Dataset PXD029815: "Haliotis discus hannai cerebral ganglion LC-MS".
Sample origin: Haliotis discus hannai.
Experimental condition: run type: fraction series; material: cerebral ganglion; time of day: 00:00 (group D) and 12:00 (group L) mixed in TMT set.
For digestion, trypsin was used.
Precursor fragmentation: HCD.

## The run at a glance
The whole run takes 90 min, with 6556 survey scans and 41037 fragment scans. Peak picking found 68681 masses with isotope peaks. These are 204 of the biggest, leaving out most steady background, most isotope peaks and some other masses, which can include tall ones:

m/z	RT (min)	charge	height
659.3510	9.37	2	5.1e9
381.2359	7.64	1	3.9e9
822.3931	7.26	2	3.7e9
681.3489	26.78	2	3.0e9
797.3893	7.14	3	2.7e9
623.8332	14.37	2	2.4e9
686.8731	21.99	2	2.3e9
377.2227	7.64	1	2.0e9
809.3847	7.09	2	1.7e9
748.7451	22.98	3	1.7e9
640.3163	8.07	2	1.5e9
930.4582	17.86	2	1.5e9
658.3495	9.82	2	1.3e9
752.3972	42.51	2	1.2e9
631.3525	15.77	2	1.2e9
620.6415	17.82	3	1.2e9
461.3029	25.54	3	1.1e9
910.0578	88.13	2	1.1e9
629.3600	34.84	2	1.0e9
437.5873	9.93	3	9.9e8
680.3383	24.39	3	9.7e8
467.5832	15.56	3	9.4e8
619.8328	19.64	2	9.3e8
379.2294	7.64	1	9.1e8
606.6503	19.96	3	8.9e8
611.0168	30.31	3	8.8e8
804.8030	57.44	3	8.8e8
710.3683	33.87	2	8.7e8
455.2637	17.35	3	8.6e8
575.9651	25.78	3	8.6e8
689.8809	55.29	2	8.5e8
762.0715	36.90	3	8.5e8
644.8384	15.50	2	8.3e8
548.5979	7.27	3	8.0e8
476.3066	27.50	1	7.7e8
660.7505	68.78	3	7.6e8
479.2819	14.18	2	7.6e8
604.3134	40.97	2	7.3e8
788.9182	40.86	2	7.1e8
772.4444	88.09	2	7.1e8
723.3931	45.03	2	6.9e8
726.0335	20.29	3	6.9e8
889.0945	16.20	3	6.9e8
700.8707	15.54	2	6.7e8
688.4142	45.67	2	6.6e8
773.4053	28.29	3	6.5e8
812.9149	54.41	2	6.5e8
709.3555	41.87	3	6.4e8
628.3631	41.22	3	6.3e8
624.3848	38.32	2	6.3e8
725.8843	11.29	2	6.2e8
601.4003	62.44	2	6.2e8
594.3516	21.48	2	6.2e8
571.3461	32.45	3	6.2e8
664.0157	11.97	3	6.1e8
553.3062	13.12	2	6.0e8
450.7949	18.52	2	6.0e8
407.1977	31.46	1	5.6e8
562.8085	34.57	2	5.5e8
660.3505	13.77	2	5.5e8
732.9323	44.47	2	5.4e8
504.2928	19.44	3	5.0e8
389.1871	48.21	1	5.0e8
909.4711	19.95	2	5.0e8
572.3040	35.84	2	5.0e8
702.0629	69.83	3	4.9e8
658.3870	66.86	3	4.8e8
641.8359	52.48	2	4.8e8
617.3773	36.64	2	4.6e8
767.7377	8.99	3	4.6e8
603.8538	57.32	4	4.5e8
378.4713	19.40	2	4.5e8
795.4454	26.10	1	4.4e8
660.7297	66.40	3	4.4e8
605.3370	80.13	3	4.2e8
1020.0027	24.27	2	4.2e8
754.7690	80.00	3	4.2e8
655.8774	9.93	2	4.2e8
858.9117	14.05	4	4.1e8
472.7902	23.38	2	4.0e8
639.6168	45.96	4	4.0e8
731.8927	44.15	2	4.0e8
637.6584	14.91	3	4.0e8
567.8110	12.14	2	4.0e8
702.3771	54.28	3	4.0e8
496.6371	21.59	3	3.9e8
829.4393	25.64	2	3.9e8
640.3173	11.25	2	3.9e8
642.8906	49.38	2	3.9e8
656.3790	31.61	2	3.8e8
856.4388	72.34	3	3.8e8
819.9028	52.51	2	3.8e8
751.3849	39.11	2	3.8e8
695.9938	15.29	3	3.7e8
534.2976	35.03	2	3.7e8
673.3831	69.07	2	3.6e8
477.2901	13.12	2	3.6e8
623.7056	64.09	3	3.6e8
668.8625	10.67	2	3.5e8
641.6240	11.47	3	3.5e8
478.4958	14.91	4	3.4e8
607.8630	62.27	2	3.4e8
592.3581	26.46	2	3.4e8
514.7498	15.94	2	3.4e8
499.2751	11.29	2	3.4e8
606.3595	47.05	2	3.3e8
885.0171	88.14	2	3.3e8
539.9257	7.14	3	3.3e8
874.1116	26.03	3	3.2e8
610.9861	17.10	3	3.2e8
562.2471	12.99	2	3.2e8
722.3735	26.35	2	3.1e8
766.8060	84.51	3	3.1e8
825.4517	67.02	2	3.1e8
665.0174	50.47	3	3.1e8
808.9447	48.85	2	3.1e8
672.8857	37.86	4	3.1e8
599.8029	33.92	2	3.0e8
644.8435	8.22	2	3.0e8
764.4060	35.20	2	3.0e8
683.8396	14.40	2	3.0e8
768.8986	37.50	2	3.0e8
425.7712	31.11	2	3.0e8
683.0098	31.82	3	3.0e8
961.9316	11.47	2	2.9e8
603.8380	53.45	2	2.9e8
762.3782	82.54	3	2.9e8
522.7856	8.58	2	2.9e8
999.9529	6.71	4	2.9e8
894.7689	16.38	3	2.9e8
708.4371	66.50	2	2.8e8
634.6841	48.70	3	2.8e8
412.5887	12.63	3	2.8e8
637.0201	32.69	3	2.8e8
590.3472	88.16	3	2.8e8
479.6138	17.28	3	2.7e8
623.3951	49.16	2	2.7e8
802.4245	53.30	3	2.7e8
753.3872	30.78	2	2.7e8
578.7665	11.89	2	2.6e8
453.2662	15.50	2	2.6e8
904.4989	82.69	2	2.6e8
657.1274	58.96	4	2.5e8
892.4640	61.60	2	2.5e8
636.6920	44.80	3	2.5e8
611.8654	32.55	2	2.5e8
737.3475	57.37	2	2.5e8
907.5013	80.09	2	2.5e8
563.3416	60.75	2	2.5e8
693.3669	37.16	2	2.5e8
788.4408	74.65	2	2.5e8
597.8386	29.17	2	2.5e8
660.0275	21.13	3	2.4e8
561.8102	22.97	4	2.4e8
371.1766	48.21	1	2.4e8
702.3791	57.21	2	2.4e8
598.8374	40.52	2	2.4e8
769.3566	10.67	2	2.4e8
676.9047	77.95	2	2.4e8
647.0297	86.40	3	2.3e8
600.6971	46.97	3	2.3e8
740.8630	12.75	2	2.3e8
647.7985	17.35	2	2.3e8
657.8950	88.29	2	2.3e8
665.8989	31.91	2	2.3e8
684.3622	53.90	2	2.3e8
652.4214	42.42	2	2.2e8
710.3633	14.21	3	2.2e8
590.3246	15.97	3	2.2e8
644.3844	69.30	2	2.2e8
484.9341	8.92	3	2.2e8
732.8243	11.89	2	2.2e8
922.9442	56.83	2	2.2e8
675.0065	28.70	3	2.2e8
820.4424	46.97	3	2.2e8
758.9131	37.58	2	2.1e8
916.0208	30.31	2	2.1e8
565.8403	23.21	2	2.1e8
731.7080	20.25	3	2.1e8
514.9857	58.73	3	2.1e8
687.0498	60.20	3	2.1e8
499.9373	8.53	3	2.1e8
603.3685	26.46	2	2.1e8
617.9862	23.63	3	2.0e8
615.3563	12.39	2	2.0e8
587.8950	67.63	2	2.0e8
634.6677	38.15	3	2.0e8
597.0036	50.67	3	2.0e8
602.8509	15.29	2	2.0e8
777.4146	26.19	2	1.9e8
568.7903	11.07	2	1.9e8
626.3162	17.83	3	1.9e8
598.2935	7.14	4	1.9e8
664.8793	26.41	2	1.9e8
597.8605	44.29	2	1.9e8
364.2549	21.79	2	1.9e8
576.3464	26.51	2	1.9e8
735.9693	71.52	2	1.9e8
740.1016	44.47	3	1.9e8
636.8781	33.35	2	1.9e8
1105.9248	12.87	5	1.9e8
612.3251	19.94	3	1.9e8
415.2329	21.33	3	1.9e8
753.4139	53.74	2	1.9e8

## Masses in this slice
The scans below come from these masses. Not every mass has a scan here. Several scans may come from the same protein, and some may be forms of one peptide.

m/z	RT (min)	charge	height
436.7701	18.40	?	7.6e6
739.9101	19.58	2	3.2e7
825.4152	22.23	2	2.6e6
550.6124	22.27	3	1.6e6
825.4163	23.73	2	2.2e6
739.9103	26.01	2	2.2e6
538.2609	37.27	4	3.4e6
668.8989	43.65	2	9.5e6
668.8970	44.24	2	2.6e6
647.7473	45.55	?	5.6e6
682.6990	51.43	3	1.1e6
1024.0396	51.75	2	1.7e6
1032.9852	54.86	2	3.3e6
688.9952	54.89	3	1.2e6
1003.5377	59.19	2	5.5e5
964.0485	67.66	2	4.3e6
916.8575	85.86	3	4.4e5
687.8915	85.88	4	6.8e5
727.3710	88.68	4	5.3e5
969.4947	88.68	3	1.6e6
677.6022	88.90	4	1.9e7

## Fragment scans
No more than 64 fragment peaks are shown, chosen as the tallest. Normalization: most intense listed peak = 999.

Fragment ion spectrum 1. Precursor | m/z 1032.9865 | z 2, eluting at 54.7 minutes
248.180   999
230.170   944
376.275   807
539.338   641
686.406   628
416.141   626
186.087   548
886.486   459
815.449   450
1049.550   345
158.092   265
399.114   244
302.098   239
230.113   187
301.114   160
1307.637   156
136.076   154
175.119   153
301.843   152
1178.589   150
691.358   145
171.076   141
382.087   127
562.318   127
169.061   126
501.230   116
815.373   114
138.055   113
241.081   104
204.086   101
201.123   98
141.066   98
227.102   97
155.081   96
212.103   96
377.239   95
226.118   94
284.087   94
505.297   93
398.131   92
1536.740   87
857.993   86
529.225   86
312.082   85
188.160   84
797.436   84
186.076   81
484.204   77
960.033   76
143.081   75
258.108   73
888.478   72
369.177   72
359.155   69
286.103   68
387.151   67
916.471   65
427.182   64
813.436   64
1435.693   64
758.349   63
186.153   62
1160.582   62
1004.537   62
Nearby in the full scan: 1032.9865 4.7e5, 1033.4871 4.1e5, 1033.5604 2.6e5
Match: NADDITQEEYAEFYK[TMT6plex]
Confidence: high
From: Heat shock protein 90 (D0V3X9, Haliotis discus)
Identified fragments: y1 +K[TMT6plex] at 376.275 | y2 +Y at 539.338 | y3 +F at 686.406 | y4 +E at 815.449 | y5 +A at 886.486 | y6 +Y at 1049.550 | y7 +E at 1178.589 | y8 +E at 1307.637 | y9 +Q at 1435.693 | y10 +T at 1536.740 | b2 +NA at 186.087 | b3 +D at 301.114 | b4 +D at 416.141 | b5 +I at 529.225 | y4-H2O at 797.436 | y7-H2O at 1160.582 | b2-NH3 at 169.061 | b3-NH3 at 284.087 | b4-H2O at 398.131 | b4-NH3 at 399.114 | a2 at 158.092 | a5 at 501.230 | int(TQ-H2O) at 212.103 | int(TQ) at 230.113 | int(QE) at 258.108 | int(ADD) at 302.098 | int(TQE) at 359.155 | int(QEE) at 387.151 | Imm-Y at 136.076 | whole tag at 230.170

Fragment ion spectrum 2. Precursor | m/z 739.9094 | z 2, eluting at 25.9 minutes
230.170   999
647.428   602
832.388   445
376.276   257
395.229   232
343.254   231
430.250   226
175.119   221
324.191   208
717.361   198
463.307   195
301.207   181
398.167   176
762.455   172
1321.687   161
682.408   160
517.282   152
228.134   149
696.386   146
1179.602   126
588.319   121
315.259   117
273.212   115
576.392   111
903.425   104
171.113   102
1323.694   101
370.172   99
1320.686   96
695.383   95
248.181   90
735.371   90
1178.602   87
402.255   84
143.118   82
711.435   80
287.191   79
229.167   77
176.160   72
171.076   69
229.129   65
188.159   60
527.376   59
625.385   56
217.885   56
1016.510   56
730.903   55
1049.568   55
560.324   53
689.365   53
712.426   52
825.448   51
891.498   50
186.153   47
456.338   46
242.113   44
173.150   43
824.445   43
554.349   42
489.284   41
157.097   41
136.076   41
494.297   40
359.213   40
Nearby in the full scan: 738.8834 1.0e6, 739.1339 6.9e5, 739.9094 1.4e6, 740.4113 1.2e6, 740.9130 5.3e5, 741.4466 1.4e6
Match: [TMT6plex]-AESAEN[Deamidated]ALSK[TMT6plex]
Confidence: high
From: Myosin heavy chain (D2DS60, Haliotis discus)
Identified fragments: y1 +K[TMT6plex] at 376.276 | y2 +S at 463.307 | y3 +L at 576.392 | y4 +A at 647.428 | y5 +N[Deamidated] at 762.455 | y6 +E at 891.498 | y8 +SA at 1049.568 | y9 +E at 1178.602 | b1 +[TMT6plex]-A at 301.207 | b2 +E at 430.250 | b3 +S at 517.282 | b4 +A at 588.319 | b5 +E at 717.361 | b6 +N[Deamidated] at 832.388 | b7 +A at 903.425 | b8 +L at 1016.510 | a1 at 273.212 | a2 at 402.255 | a3 at 489.284 | a4 at 560.324 | a5 at 689.365 | precursor-H2O^2+ at 730.903 | whole tag at 230.170 | y9 isotope at 1179.602

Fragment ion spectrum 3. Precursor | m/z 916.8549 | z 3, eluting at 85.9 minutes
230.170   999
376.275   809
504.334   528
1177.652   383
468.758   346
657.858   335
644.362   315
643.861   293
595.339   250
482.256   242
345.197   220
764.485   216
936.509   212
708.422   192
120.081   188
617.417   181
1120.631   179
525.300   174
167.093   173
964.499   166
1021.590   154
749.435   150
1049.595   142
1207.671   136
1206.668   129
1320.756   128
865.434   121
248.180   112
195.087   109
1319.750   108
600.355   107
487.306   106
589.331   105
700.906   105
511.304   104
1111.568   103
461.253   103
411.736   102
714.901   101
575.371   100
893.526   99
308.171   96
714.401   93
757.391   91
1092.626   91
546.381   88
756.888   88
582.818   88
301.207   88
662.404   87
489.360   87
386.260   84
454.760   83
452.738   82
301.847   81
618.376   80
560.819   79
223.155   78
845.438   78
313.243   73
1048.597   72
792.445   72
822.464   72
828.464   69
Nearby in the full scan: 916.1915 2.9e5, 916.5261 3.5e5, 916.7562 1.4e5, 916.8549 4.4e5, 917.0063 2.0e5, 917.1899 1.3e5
Match: [TMT6plex]-DHLINNLAGHIINAQEFIQK[TMT6plex] with an M+2 precursor
Confidence: high
From: Catalase (cat, A0A8K1T1K0, Haliotis discus)
Identified fragments: y1 +K[TMT6plex] at 376.275 | y2 +Q at 504.334 | y3 +I at 617.417 | y4 +F at 764.485 | y5 +E at 893.526 | y6 +Q at 1021.590 | y7 +A at 1092.626 | y8 +N at 1206.668 | y9 +I at 1319.750 | b1 +[TMT6plex]-D at 345.197 | b2 +H at 482.256 | b3 +L at 595.339 | b4 +I at 708.422 | b5 +N at 822.464 | b5^2+ at 411.736 | b6 +N at 936.509 | b6^2+ at 468.758 | b7 +L at 1049.595 | b7^2+ at 525.300 | b8 +A at 1120.631 | b8^2+ at 560.819 | b9 +G at 1177.652 | b9^2+ at 589.331 | b10^2+ +H at 657.858 | b11^2+ +I at 714.401 | y2-NH3 at 487.306 | int(GH-CO) at 167.093 | int(GH) at 195.087 | int(GHI) at 308.171 | Imm-F at 120.081 | whole tag at 230.170 | b11^2+ isotope at 714.901 | y8 isotope at 1207.671 | y9 isotope at 1320.756

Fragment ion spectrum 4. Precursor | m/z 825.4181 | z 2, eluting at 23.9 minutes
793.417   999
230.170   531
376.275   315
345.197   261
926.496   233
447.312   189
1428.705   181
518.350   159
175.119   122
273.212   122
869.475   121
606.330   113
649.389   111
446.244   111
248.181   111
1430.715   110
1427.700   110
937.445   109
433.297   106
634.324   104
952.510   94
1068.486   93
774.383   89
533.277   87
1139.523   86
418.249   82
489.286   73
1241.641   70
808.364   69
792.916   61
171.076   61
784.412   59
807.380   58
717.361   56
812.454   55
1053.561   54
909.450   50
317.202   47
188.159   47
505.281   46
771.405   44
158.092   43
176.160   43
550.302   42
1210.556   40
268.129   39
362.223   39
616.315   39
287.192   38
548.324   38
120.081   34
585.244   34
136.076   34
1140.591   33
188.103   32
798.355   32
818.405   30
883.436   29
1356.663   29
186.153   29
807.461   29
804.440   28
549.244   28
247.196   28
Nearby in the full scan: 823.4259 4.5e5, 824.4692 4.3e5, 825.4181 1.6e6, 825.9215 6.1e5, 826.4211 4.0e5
Match: [TMT6plex]-DTSTM[Oxidation]GYMAAK[TMT6plex]
Confidence: high
From: Heat shock protein 90 (D0V3X9, Haliotis discus)
Identified fragments: y1 +K[TMT6plex] at 376.275 | y2 +A at 447.312 | y3 +A at 518.350 | y4 +M at 649.389 | y5 +Y at 812.454 | y6 +G at 869.475 | b1 +[TMT6plex]-D at 345.197 | b2 +T at 446.244 | b3 +S at 533.277 | b4 +T at 634.324 | y7-CH4SO at 952.510 | y8-CH4SO at 1053.561 | y9-CH4SO at 1140.591 | y10-CH4SO at 1241.641 | b4-H2O at 616.315 | b5-CH4SO at 717.361 | b6-CH4SO at 774.383 | b7-CH4SO at 937.445 | b8-CH4SO at 1068.486 | b9-CH4SO at 1139.523 | b10-CH4SO at 1210.556 | a1 at 317.202 | a2 at 418.249 | a3 at 505.281 | a4 at 606.330 | precursor-CH4SO^2+ at 793.417 | Imm-Y at 136.076 | whole tag at 230.170

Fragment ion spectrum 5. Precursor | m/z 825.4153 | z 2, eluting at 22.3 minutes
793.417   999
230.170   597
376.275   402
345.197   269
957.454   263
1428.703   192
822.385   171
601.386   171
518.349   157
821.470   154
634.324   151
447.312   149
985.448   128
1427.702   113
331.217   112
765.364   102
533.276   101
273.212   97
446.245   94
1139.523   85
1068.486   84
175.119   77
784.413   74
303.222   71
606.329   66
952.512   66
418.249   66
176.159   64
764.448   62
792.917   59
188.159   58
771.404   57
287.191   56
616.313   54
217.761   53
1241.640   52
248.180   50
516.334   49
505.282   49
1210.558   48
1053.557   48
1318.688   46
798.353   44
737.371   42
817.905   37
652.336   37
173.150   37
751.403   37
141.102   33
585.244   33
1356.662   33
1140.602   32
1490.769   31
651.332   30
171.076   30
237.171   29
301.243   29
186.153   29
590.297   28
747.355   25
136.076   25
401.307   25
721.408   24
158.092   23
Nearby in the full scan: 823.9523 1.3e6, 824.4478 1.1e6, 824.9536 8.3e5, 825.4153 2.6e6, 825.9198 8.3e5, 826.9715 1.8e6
Same precursor as scan 4, but 2 min earlier. A modification may sit on another residue here, which would move the fragments between the two sites. The peaks in common include scan 4's b1, b2, b3, b4, y1, y2 and y3.
Match: [TMT6plex]-DTSTMGYM[Oxidation]AAK[TMT6plex]
Confidence: high
From: Heat shock protein 90 (D0V3X9, Haliotis discus)
Identified fragments: y1 +K[TMT6plex] at 376.275 | y2 +A at 447.312 | y3 +A at 518.349 | b1 +[TMT6plex]-D at 345.197 | b2 +T at 446.245 | b3 +S at 533.276 | b4 +T at 634.324 | b5 +M at 765.364 | b6 +G at 822.385 | b7 +Y at 985.448 | y4-CH4SO at 601.386 | y5-CH4SO at 764.448 | y6-CH4SO at 821.470 | y7-CH4SO at 952.512 | y8-CH4SO at 1053.557 | y10-CH4SO at 1241.640 | b4-H2O at 616.313 | b5-H2O at 747.355 | b8-CH4SO at 1068.486 | b9-CH4SO at 1139.523 | b10-CH4SO at 1210.558 | a2 at 418.249 | a3 at 505.282 | a4 at 606.329 | a5 at 737.371 | a7 at 957.454 | precursor-CH4SO^2+ at 793.417 | Imm-Y at 136.076 | whole tag at 230.170

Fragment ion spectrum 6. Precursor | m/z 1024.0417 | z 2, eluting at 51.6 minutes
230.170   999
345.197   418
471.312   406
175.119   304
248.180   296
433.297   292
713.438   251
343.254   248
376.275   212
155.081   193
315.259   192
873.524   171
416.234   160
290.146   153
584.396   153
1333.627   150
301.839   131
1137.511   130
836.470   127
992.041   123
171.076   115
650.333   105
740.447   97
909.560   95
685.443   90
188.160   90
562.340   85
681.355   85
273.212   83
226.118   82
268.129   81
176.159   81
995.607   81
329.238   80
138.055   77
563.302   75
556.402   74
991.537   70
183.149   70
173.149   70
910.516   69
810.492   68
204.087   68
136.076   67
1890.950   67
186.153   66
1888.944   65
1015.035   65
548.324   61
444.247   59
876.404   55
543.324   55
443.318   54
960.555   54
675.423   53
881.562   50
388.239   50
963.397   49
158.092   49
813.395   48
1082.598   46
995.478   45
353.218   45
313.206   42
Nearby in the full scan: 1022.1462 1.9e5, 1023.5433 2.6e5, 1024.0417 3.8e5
Match: [TMT6plex]-LQLEPVPGIHAC[Carbamidomethyl]PDDR with an M+1 precursor
Confidence: high
From: Ubiquitin-conjugating enzyme E2 (UBE2, A0A0H4PMP3, Haliotis discus)
Identified fragments: y1 +R at 175.119 | y2 +D at 290.146 | y10 at 1137.511 | y12 +PV at 1333.627 | b1 +[TMT6plex]-L at 343.254 | b2 +Q at 471.312 | b3 +L at 584.396 | b4 +E at 713.438 | b5 +P at 810.492 | b6 +V at 909.560 | y1-NH3 at 158.092 | a1 at 315.259 | a2 at 443.318 | a3 at 556.402 | a4 at 685.443 | a6 at 881.562 | whole tag at 230.170

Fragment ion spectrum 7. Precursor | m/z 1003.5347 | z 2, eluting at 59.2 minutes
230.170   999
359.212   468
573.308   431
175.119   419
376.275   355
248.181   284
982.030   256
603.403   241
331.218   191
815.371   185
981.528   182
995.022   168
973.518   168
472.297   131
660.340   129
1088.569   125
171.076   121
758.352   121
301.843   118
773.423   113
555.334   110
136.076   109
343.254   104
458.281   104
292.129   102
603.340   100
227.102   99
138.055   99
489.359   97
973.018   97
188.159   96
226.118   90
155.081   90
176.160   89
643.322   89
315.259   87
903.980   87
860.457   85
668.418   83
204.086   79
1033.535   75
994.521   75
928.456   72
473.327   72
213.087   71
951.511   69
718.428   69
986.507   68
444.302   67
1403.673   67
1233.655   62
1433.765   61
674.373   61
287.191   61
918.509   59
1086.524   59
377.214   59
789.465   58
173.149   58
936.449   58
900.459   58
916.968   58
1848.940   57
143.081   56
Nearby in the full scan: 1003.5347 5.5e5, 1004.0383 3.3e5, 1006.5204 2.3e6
Match: [TMT6plex]-EVDSLSLDEAN[Deamidated]NLK[TMT6plex]
Confidence: high
From: Hemocyanin type 2 (A0A7R6MNQ8, Haliotis discus)
Identified fragments: y1 +K[TMT6plex] at 376.275 | y2 +L at 489.359 | y3 +N at 603.403 | y4 +N[Deamidated] at 718.428 | y5 +A at 789.465 | y6 +E at 918.509 | y7 +D at 1033.535 | y9 +SL at 1233.655 | y11 +SL at 1433.765 | b1 +[TMT6plex]-E at 359.212 | b2 +V at 458.281 | b3 +D at 573.308 | b4 +S at 660.340 | b5 +L at 773.423 | b6 +S at 860.457 | b8 +LD at 1088.569 | b11 +EAN[Deamidated] at 1403.673 | a1 at 331.218 | precursor-NH3^2+ at 995.022 | whole tag at 230.170

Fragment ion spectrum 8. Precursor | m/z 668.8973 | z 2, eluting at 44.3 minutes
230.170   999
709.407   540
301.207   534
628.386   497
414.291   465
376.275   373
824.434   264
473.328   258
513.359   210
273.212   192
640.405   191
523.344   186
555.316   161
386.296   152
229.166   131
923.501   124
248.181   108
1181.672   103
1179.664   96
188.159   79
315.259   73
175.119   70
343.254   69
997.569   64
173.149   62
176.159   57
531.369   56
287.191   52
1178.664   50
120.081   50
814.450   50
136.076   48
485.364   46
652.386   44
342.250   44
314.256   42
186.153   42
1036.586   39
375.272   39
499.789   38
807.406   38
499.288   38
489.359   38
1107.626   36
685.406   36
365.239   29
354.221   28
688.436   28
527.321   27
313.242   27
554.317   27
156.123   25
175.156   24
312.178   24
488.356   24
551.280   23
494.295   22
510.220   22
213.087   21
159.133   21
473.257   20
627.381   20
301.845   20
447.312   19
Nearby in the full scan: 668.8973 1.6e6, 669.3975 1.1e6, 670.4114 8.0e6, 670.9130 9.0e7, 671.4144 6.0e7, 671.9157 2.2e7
Match: [TMT6plex]-AIVN[Deamidated]GEFK[TMT6plex]
Confidence: high
From: Thioredoxin peroxidase (TPX2, A0A4Y5UXY5, Haliotis discus)
Identified fragments: y1 +K[TMT6plex] at 376.275 | y2 +F at 523.344 | y3 +E at 652.386 | y4 +G at 709.407 | y5 +N[Deamidated] at 824.434 | y6 +V at 923.501 | y7 +I at 1036.586 | b1 +[TMT6plex]-A at 301.207 | b2 +I at 414.291 | b3 +V at 513.359 | b4 +N[Deamidated] at 628.386 | b5 +G at 685.406 | b6 +E at 814.450 | y5-NH3 at 807.406 | a1 at 273.212 | a2 at 386.296 | a3 at 485.364 | Imm-F at 120.081 | whole tag at 230.170

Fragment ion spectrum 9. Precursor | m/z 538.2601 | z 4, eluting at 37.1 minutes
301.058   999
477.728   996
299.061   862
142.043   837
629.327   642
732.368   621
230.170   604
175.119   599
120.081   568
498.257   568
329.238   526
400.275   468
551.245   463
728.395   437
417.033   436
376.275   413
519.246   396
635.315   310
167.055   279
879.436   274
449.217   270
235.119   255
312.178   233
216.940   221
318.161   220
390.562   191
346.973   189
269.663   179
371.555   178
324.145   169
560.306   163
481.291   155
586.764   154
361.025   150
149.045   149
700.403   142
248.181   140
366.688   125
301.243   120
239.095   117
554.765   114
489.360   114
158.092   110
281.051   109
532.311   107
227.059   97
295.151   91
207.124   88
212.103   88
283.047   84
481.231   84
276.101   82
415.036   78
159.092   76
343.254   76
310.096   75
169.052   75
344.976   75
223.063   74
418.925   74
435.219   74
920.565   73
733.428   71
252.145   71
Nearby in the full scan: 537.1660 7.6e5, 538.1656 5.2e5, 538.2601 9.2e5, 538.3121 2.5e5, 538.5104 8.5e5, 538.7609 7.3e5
Match: [TMT6plex]-PC[Carbamidomethyl]C[Carbamidomethyl]VHGM[Oxidation]AIFPHWHR
Confidence: fairly high
From: Hemocyanin type 2 (A0A7R6MNQ8, Haliotis discus)
Identified fragments: y1 +R at 175.119 | y2 +H at 312.178 | y3 +W at 498.257 | y4 +H at 635.315 | y4^2+ at 318.161 | y5 +P at 732.368 | y5^2+ at 366.688 | y6 +F at 879.436 | y1-NH3 at 158.092 | y2-NH3 at 295.151 | y3-NH3 at 481.231 | int(GM[Oxidation]A) at 276.101 | Imm-F at 120.081 | Imm-W at 159.092 | whole tag at 230.170

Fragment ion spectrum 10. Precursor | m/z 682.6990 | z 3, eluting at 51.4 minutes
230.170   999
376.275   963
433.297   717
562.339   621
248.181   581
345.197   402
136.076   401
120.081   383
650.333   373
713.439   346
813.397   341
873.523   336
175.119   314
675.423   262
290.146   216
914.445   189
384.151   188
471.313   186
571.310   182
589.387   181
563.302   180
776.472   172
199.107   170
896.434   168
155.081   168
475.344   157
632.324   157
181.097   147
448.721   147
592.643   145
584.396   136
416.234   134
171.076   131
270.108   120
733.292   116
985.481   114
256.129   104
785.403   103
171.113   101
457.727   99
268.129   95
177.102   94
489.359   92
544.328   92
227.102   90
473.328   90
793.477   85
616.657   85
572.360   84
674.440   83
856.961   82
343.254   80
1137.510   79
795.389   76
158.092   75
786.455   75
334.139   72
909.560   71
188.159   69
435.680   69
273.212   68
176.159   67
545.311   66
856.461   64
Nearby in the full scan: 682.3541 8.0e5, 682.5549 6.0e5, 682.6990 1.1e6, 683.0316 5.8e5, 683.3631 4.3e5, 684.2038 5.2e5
Match: [TMT6plex]-LQLEPVPGIHAC[Carbamidomethyl]PDDR
Confidence: medium
From: Ubiquitin-conjugating enzyme E2 (UBE2, A0A0H4PMP3, Haliotis discus), if the peptide is right
Identified fragments: y1 +R at 175.119 | y2 +D at 290.146 | y6 at 733.292 | y7^2+ +H at 435.680 | y10 +PGI at 1137.510 | b1 +[TMT6plex]-L at 343.254 | b2 +Q at 471.313 | b3 +L at 584.396 | b4 +E at 713.439 | b6 +PV at 909.560 | y1-NH3 at 158.092 | whole tag at 230.170

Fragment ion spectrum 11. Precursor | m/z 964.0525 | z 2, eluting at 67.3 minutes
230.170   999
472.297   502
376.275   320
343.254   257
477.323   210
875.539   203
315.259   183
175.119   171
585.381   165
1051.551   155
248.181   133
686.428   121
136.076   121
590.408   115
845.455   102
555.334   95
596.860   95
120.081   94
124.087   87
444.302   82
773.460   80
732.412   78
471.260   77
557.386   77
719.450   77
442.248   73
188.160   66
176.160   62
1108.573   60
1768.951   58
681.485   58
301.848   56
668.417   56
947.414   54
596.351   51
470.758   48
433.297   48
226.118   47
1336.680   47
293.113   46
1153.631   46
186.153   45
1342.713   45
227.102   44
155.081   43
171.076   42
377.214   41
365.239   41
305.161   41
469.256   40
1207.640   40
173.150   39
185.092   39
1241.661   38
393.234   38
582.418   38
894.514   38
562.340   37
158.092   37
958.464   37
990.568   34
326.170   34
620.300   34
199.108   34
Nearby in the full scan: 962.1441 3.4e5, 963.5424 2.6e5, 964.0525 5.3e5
Match: [TMT6plex]-LEITSYDGVEITK[TMT6plex] with an M+1 precursor
Confidence: high
From: Hemocyanin type 2 (A0A7R6MNQ8, Haliotis discus)
Identified fragments: y1 +K[TMT6plex] at 376.275 | y2 +T at 477.323 | y3 +I at 590.408 | y4 +E at 719.450 | y6 +GV at 875.539 | y7 +D at 990.568 | y8 +Y at 1153.631 | b1 +[TMT6plex]-L at 343.254 | b2 +E at 472.297 | b3 +I at 585.381 | b4 +T at 686.428 | b5 +S at 773.460 | b7 +YD at 1051.551 | b8 +G at 1108.573 | b9 +V at 1207.640 | b10 +E at 1336.680 | b4-H2O at 668.417 | a1 at 315.259 | a2 at 444.302 | a3 at 557.386 | Imm-Y at 136.076 | whole tag at 230.170

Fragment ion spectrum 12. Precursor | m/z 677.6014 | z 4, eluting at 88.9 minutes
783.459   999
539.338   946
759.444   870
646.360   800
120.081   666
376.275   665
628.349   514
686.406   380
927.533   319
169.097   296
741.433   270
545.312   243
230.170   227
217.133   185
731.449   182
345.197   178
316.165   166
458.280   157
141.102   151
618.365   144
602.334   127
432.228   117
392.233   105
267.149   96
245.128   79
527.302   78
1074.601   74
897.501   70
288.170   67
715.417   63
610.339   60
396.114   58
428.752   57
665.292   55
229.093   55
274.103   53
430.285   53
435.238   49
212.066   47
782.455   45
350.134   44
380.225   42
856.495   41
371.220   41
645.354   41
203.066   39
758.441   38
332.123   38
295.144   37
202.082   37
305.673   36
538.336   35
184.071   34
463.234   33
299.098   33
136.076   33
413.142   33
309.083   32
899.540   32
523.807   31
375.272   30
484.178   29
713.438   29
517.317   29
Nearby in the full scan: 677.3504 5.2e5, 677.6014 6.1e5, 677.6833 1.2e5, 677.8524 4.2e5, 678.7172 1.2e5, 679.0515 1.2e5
Match: [TMT6plex]-DLSTLPAFFSDASNNNPFYK[TMT6plex] with an M+1 precursor
Confidence: fairly high
From: Hemocyanin type 2 (A0A7R6MNQ8, Haliotis discus)
Identified fragments: y1 +K[TMT6plex] at 376.275 | y2 +Y at 539.338 | y3 +F at 686.406 | y4 +P at 783.459 | y4^2+ at 392.233 | y5 +N at 897.501 | b1 +[TMT6plex]-D at 345.197 | b2 +L at 458.280 | b3 +S at 545.312 | b4 +T at 646.360 | b5 +L at 759.444 | b6 +P at 856.495 | b7 +A at 927.533 | b8 +F at 1074.601 | b3-H2O at 527.302 | b4-H2O at 628.349 | b5-H2O at 741.433 | a2 at 430.285 | a3 at 517.317 | a4 at 618.365 | a5 at 731.449 | a7 at 899.540 | int(PA-CO) at 141.102 | int(PA) at 169.097 | int(SN-H2O) at 184.071 | int(SN) at 202.082 | int(SD) at 203.066 | int(PF-CO) at 217.133 | int(NN) at 229.093 | int(PF) at 245.128 | int(FF-CO) at 267.149 | int(SDA) at 274.103 | int(FF) at 295.144 | int(PAF) at 316.165 | int(FSD-H2O) at 332.123 | int(FSD) at 350.134 | int(PAFF) at 463.234 | int(PAFFSD) at 665.292 | Imm-F at 120.081 | Imm-Y at 136.076 | whole tag at 230.170

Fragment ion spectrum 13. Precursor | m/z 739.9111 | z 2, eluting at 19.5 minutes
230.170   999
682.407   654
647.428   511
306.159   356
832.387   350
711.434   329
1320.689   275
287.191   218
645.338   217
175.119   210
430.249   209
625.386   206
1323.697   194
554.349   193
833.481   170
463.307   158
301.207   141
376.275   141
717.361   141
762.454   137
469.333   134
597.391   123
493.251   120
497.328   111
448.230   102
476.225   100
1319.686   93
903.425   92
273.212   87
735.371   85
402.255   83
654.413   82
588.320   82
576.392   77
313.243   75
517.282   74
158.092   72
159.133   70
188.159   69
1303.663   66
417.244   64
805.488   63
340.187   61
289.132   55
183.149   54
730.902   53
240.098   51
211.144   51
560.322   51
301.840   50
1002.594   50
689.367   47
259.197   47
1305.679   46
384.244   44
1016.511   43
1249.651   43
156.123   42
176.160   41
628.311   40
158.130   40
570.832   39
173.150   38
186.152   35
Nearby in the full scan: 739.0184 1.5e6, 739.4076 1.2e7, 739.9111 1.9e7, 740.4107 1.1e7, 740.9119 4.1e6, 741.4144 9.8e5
Same precursor as scan 2, but 6 min earlier. Shared peaks include that scan's b6, b7, b8, y1, y2, y3, y4 and y5.
Match: [TMT6plex]-AESAEN[Deamidated]ALSK[TMT6plex]
Confidence: high
From: Myosin heavy chain (D2DS60, Haliotis discus)
Identified fragments: y1 +K[TMT6plex] at 376.275 | y2 +S at 463.307 | y3 +L at 576.392 | y4 +A at 647.428 | y5 +N[Deamidated] at 762.454 | b1 +[TMT6plex]-A at 301.207 | b2 +E at 430.249 | b3 +S at 517.282 | b4 +A at 588.320 | b5 +E at 717.361 | b6 +N[Deamidated] at 832.387 | b7 +A at 903.425 | b8 +L at 1016.511 | a1 at 273.212 | a2 at 402.255 | a4 at 560.322 | a5 at 689.367 | precursor-H2O^2+ at 730.902 | whole tag at 230.170

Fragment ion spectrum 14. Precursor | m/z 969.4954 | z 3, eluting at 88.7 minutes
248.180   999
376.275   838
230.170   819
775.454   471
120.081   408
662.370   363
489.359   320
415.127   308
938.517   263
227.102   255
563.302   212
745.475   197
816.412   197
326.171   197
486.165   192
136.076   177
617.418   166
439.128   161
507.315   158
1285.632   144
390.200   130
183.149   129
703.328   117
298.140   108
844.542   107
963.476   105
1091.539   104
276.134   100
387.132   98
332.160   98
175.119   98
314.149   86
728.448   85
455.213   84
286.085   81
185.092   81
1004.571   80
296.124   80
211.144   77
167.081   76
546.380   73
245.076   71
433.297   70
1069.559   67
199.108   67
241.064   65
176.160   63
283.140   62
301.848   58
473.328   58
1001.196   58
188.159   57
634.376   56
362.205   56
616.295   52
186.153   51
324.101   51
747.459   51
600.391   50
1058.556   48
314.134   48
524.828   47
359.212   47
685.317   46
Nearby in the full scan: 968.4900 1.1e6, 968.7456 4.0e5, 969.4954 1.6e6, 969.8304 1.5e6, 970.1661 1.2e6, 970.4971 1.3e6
Match: [TMT6plex]-GFEVIYMTDPIDEYC[Carbamidomethyl]VQQLK[TMT6plex]
Confidence: high
From: Heat shock protein 90 (D0V3X9, Haliotis discus)
Identified fragments: y1 +K[TMT6plex] at 376.275 | y2 +L at 489.359 | y3 +Q at 617.418 | y4 +Q at 745.475 | y5 +V at 844.542 | y6 +C[Carbamidomethyl] at 1004.571 | b3 +[TMT6plex]-GFE at 563.302 | b4 +V at 662.370 | b5 +I at 775.454 | b6 +Y at 938.517 | b7 +M at 1069.559 | b9 +TD at 1285.632 | y3-NH3 at 600.391 | y4-NH3 at 728.448 | a4 at 634.376 | a5 at 747.459 | int(TDP-H2O) at 296.124 | int(TDP) at 314.134 | int(DPI) at 326.171 | int(PIDE) at 455.213 | Imm-F at 120.081 | Imm-Y at 136.076 | whole tag at 230.170

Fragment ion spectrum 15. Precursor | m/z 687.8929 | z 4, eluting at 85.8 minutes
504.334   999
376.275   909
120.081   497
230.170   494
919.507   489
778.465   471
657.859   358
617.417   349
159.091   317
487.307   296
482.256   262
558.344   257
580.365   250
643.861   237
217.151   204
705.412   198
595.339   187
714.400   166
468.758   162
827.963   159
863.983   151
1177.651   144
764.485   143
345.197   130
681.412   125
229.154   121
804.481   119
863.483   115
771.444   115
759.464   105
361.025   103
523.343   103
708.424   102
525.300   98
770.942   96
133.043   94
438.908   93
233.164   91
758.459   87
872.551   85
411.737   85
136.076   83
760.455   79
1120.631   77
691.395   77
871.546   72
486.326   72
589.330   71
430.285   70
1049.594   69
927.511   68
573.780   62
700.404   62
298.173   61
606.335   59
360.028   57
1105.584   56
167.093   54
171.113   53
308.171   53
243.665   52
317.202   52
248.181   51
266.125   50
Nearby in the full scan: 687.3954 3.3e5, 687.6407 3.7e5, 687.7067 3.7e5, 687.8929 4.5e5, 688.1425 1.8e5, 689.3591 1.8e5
Match: [TMT6plex]-DHLINNLAGHIINAQEFIQK[TMT6plex] with an M+2 precursor
Confidence: high
From: Catalase (cat, A0A8K1T1K0, Haliotis discus)
Identified fragments: y1 +K[TMT6plex] at 376.275 | y2 +Q at 504.334 | y3 +I at 617.417 | y4 +F at 764.485 | b1 +[TMT6plex]-D at 345.197 | b2 +H at 482.256 | b3 +L at 595.339 | b3^2+ at 298.173 | b4 +I at 708.424 | b5^2+ +N at 411.737 | b6^2+ +N at 468.758 | b7 +L at 1049.594 | b7^2+ at 525.300 | b8 +A at 1120.631 | b9 +G at 1177.651 | b9^2+ at 589.330 | b10^2+ +H at 657.859 | b10^3+ at 438.908 | b11^2+ +I at 714.400 | b12^2+ +I at 770.942 | b13^2+ +N at 827.963 | b14^2+ +A at 863.483 | b15^2+ +Q at 927.511 | y2-H2O at 486.326 | y2-NH3 at 487.307 | a1 at 317.202 | int(AGH) at 266.125 | int(GHI) at 308.171 | Imm-F at 120.081 | whole tag at 230.170 | b12^2+ isotope at 771.444 | b14^2+ isotope at 863.983

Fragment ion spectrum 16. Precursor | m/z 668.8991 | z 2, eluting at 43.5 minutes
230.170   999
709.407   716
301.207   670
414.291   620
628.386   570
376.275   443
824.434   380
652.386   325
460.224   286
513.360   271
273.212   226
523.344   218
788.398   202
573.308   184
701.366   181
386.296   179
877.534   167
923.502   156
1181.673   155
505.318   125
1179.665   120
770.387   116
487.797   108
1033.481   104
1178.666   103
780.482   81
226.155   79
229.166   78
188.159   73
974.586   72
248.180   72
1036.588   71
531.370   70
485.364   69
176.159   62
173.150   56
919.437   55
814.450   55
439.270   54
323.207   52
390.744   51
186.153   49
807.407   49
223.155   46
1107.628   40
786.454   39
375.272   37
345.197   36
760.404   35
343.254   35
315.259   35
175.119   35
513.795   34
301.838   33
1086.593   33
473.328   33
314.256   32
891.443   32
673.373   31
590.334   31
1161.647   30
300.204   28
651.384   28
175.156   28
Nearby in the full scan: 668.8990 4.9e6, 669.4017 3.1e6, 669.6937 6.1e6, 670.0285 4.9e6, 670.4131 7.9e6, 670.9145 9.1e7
Same precursor as scan 8. Shared peaks include that scan's b6, y1, y2, y3, y4, y5, y6 and y7.
Match: [TMT6plex]-AIVN[Deamidated]GEFK[TMT6plex]
Confidence: high
From: Thioredoxin peroxidase (TPX2, A0A4Y5UXY5, Haliotis discus)
Identified fragments: y1 +K[TMT6plex] at 376.275 | y2 +F at 523.344 | y3 +E at 652.386 | y4 +G at 709.407 | y5 +N[Deamidated] at 824.434 | y6 +V at 923.502 | y7 +I at 1036.588 | b1 +[TMT6plex]-A at 301.207 | b2 +I at 414.291 | b3 +V at 513.360 | b4 +N[Deamidated] at 628.386 | b6 +GE at 814.450 | y5-NH3 at 807.407 | a1 at 273.212 | a2 at 386.296 | a3 at 485.364 | a6 at 786.454 | whole tag at 230.170

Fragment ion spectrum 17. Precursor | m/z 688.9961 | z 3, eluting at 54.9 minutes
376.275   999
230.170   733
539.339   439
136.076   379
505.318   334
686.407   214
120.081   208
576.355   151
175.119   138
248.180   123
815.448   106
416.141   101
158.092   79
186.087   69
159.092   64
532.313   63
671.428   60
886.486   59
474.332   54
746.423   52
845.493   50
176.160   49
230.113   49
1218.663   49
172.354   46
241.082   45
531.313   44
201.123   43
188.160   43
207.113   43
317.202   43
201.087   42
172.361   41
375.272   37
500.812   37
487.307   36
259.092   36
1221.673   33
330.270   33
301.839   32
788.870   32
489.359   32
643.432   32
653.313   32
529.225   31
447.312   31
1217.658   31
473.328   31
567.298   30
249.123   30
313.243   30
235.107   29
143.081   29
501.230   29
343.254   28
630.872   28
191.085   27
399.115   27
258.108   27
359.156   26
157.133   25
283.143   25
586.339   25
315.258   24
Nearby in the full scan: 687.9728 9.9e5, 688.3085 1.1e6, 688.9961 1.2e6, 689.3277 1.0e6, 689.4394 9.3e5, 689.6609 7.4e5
Same neutral mass as scan 1, in a different charge state and at about the same time. Shared peaks include that scan's b2, b4, b5, y1, y2, y3, y4 and y5.
Match: NADDITQEEYAEFYK[TMT6plex]
Confidence: fairly high
From: Heat shock protein 90 (D0V3X9, Haliotis discus)
Identified fragments: y1 +K[TMT6plex] at 376.275 | y2 +Y at 539.339 | y3 +F at 686.407 | y4 +E at 815.448 | y5 +A at 886.486 | b2 +NA at 186.087 | b4 +DD at 416.141 | b5 +I at 529.225 | b4-NH3 at 399.115 | a2 at 158.092 | a5 at 501.230 | int(AE) at 201.087 | int(YA-CO) at 207.113 | int(TQ) at 230.113 | int(YA) at 235.107 | int(EE-H2O) at 241.082 | int(QE) at 258.108 | int(EE) at 259.092 | int(TQE) at 359.156 | Imm-F at 120.081 | Imm-Y at 136.076 | whole tag at 230.170

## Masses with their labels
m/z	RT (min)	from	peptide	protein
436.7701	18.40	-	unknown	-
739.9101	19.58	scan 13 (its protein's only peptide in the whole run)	[TMT6plex]-AESAEN[Deamidated]ALSK[TMT6plex]	Myosin heavy chain (D2DS60) (rests on one peptide)
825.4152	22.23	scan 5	[TMT6plex]-DTSTMGYM[Oxidation]AAK[TMT6plex]	Heat shock protein 90 (D0V3X9)
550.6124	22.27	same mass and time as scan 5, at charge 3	[TMT6plex]-DTSTMGYM[Oxidation]AAK[TMT6plex]	Heat shock protein 90 (D0V3X9)
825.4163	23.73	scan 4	[TMT6plex]-DTSTM[Oxidation]GYMAAK[TMT6plex]	Heat shock protein 90 (D0V3X9)
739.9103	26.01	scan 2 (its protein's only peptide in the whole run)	[TMT6plex]-AESAEN[Deamidated]ALSK[TMT6plex]	Myosin heavy chain (D2DS60) (rests on one peptide)
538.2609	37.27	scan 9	[TMT6plex]-PC[Carbamidomethyl]C[Carbamidomethyl]VHGM[Oxidation]AIFPHWHR	Hemocyanin type 2 (A0A7R6MNQ8)
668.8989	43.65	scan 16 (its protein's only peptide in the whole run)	[TMT6plex]-AIVN[Deamidated]GEFK[TMT6plex]	TPX2 (rests on one peptide)
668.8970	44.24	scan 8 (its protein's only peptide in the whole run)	[TMT6plex]-AIVN[Deamidated]GEFK[TMT6plex]	TPX2 (rests on one peptide)
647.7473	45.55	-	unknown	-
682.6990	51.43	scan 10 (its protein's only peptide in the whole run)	[TMT6plex]-LQLEPVPGIHAC[Carbamidomethyl]PDDR (uncertain)	UBE2, if the peptide is right (rests on one peptide)
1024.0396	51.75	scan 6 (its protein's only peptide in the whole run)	[TMT6plex]-LQLEPVPGIHAC[Carbamidomethyl]PDDR with an M+1 precursor	UBE2 (rests on one peptide)
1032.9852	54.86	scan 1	NADDITQEEYAEFYK[TMT6plex]	Heat shock protein 90 (D0V3X9)
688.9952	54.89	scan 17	NADDITQEEYAEFYK[TMT6plex]	Heat shock protein 90 (D0V3X9)
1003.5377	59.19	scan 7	[TMT6plex]-EVDSLSLDEAN[Deamidated]NLK[TMT6plex]	Hemocyanin type 2 (A0A7R6MNQ8)
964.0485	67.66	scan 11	[TMT6plex]-LEITSYDGVEITK[TMT6plex] with an M+1 precursor	Hemocyanin type 2 (A0A7R6MNQ8)
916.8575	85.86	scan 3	[TMT6plex]-DHLINNLAGHIINAQEFIQK[TMT6plex] with an M+2 precursor	cat
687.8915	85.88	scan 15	[TMT6plex]-DHLINNLAGHIINAQEFIQK[TMT6plex] with an M+2 precursor	cat
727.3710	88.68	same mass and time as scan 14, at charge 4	[TMT6plex]-GFEVIYMTDPIDEYC[Carbamidomethyl]VQQLK[TMT6plex]	Heat shock protein 90 (D0V3X9)
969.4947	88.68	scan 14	[TMT6plex]-GFEVIYMTDPIDEYC[Carbamidomethyl]VQQLK[TMT6plex]	Heat shock protein 90 (D0V3X9)
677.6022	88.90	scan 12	[TMT6plex]-DLSTLPAFFSDASNNNPFYK[TMT6plex] with an M+1 precursor	Hemocyanin type 2 (A0A7R6MNQ8)

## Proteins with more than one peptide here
- Scans 1, 4, 5, 14 and 17: 3 peptides of Heat shock protein 90 (D0V3X9, Haliotis discus). These scans cover residues 295-309, 510-529 and 616-626 of its 728 residues.
- Scans 7, 9, 11 and 12: 4 peptides of Hemocyanin type 2 (A0A7R6MNQ8, Haliotis discus). These scans cover residues 2896-2909, 2946-2960, 2987-3006 and 3256-3268 of its 3426 residues.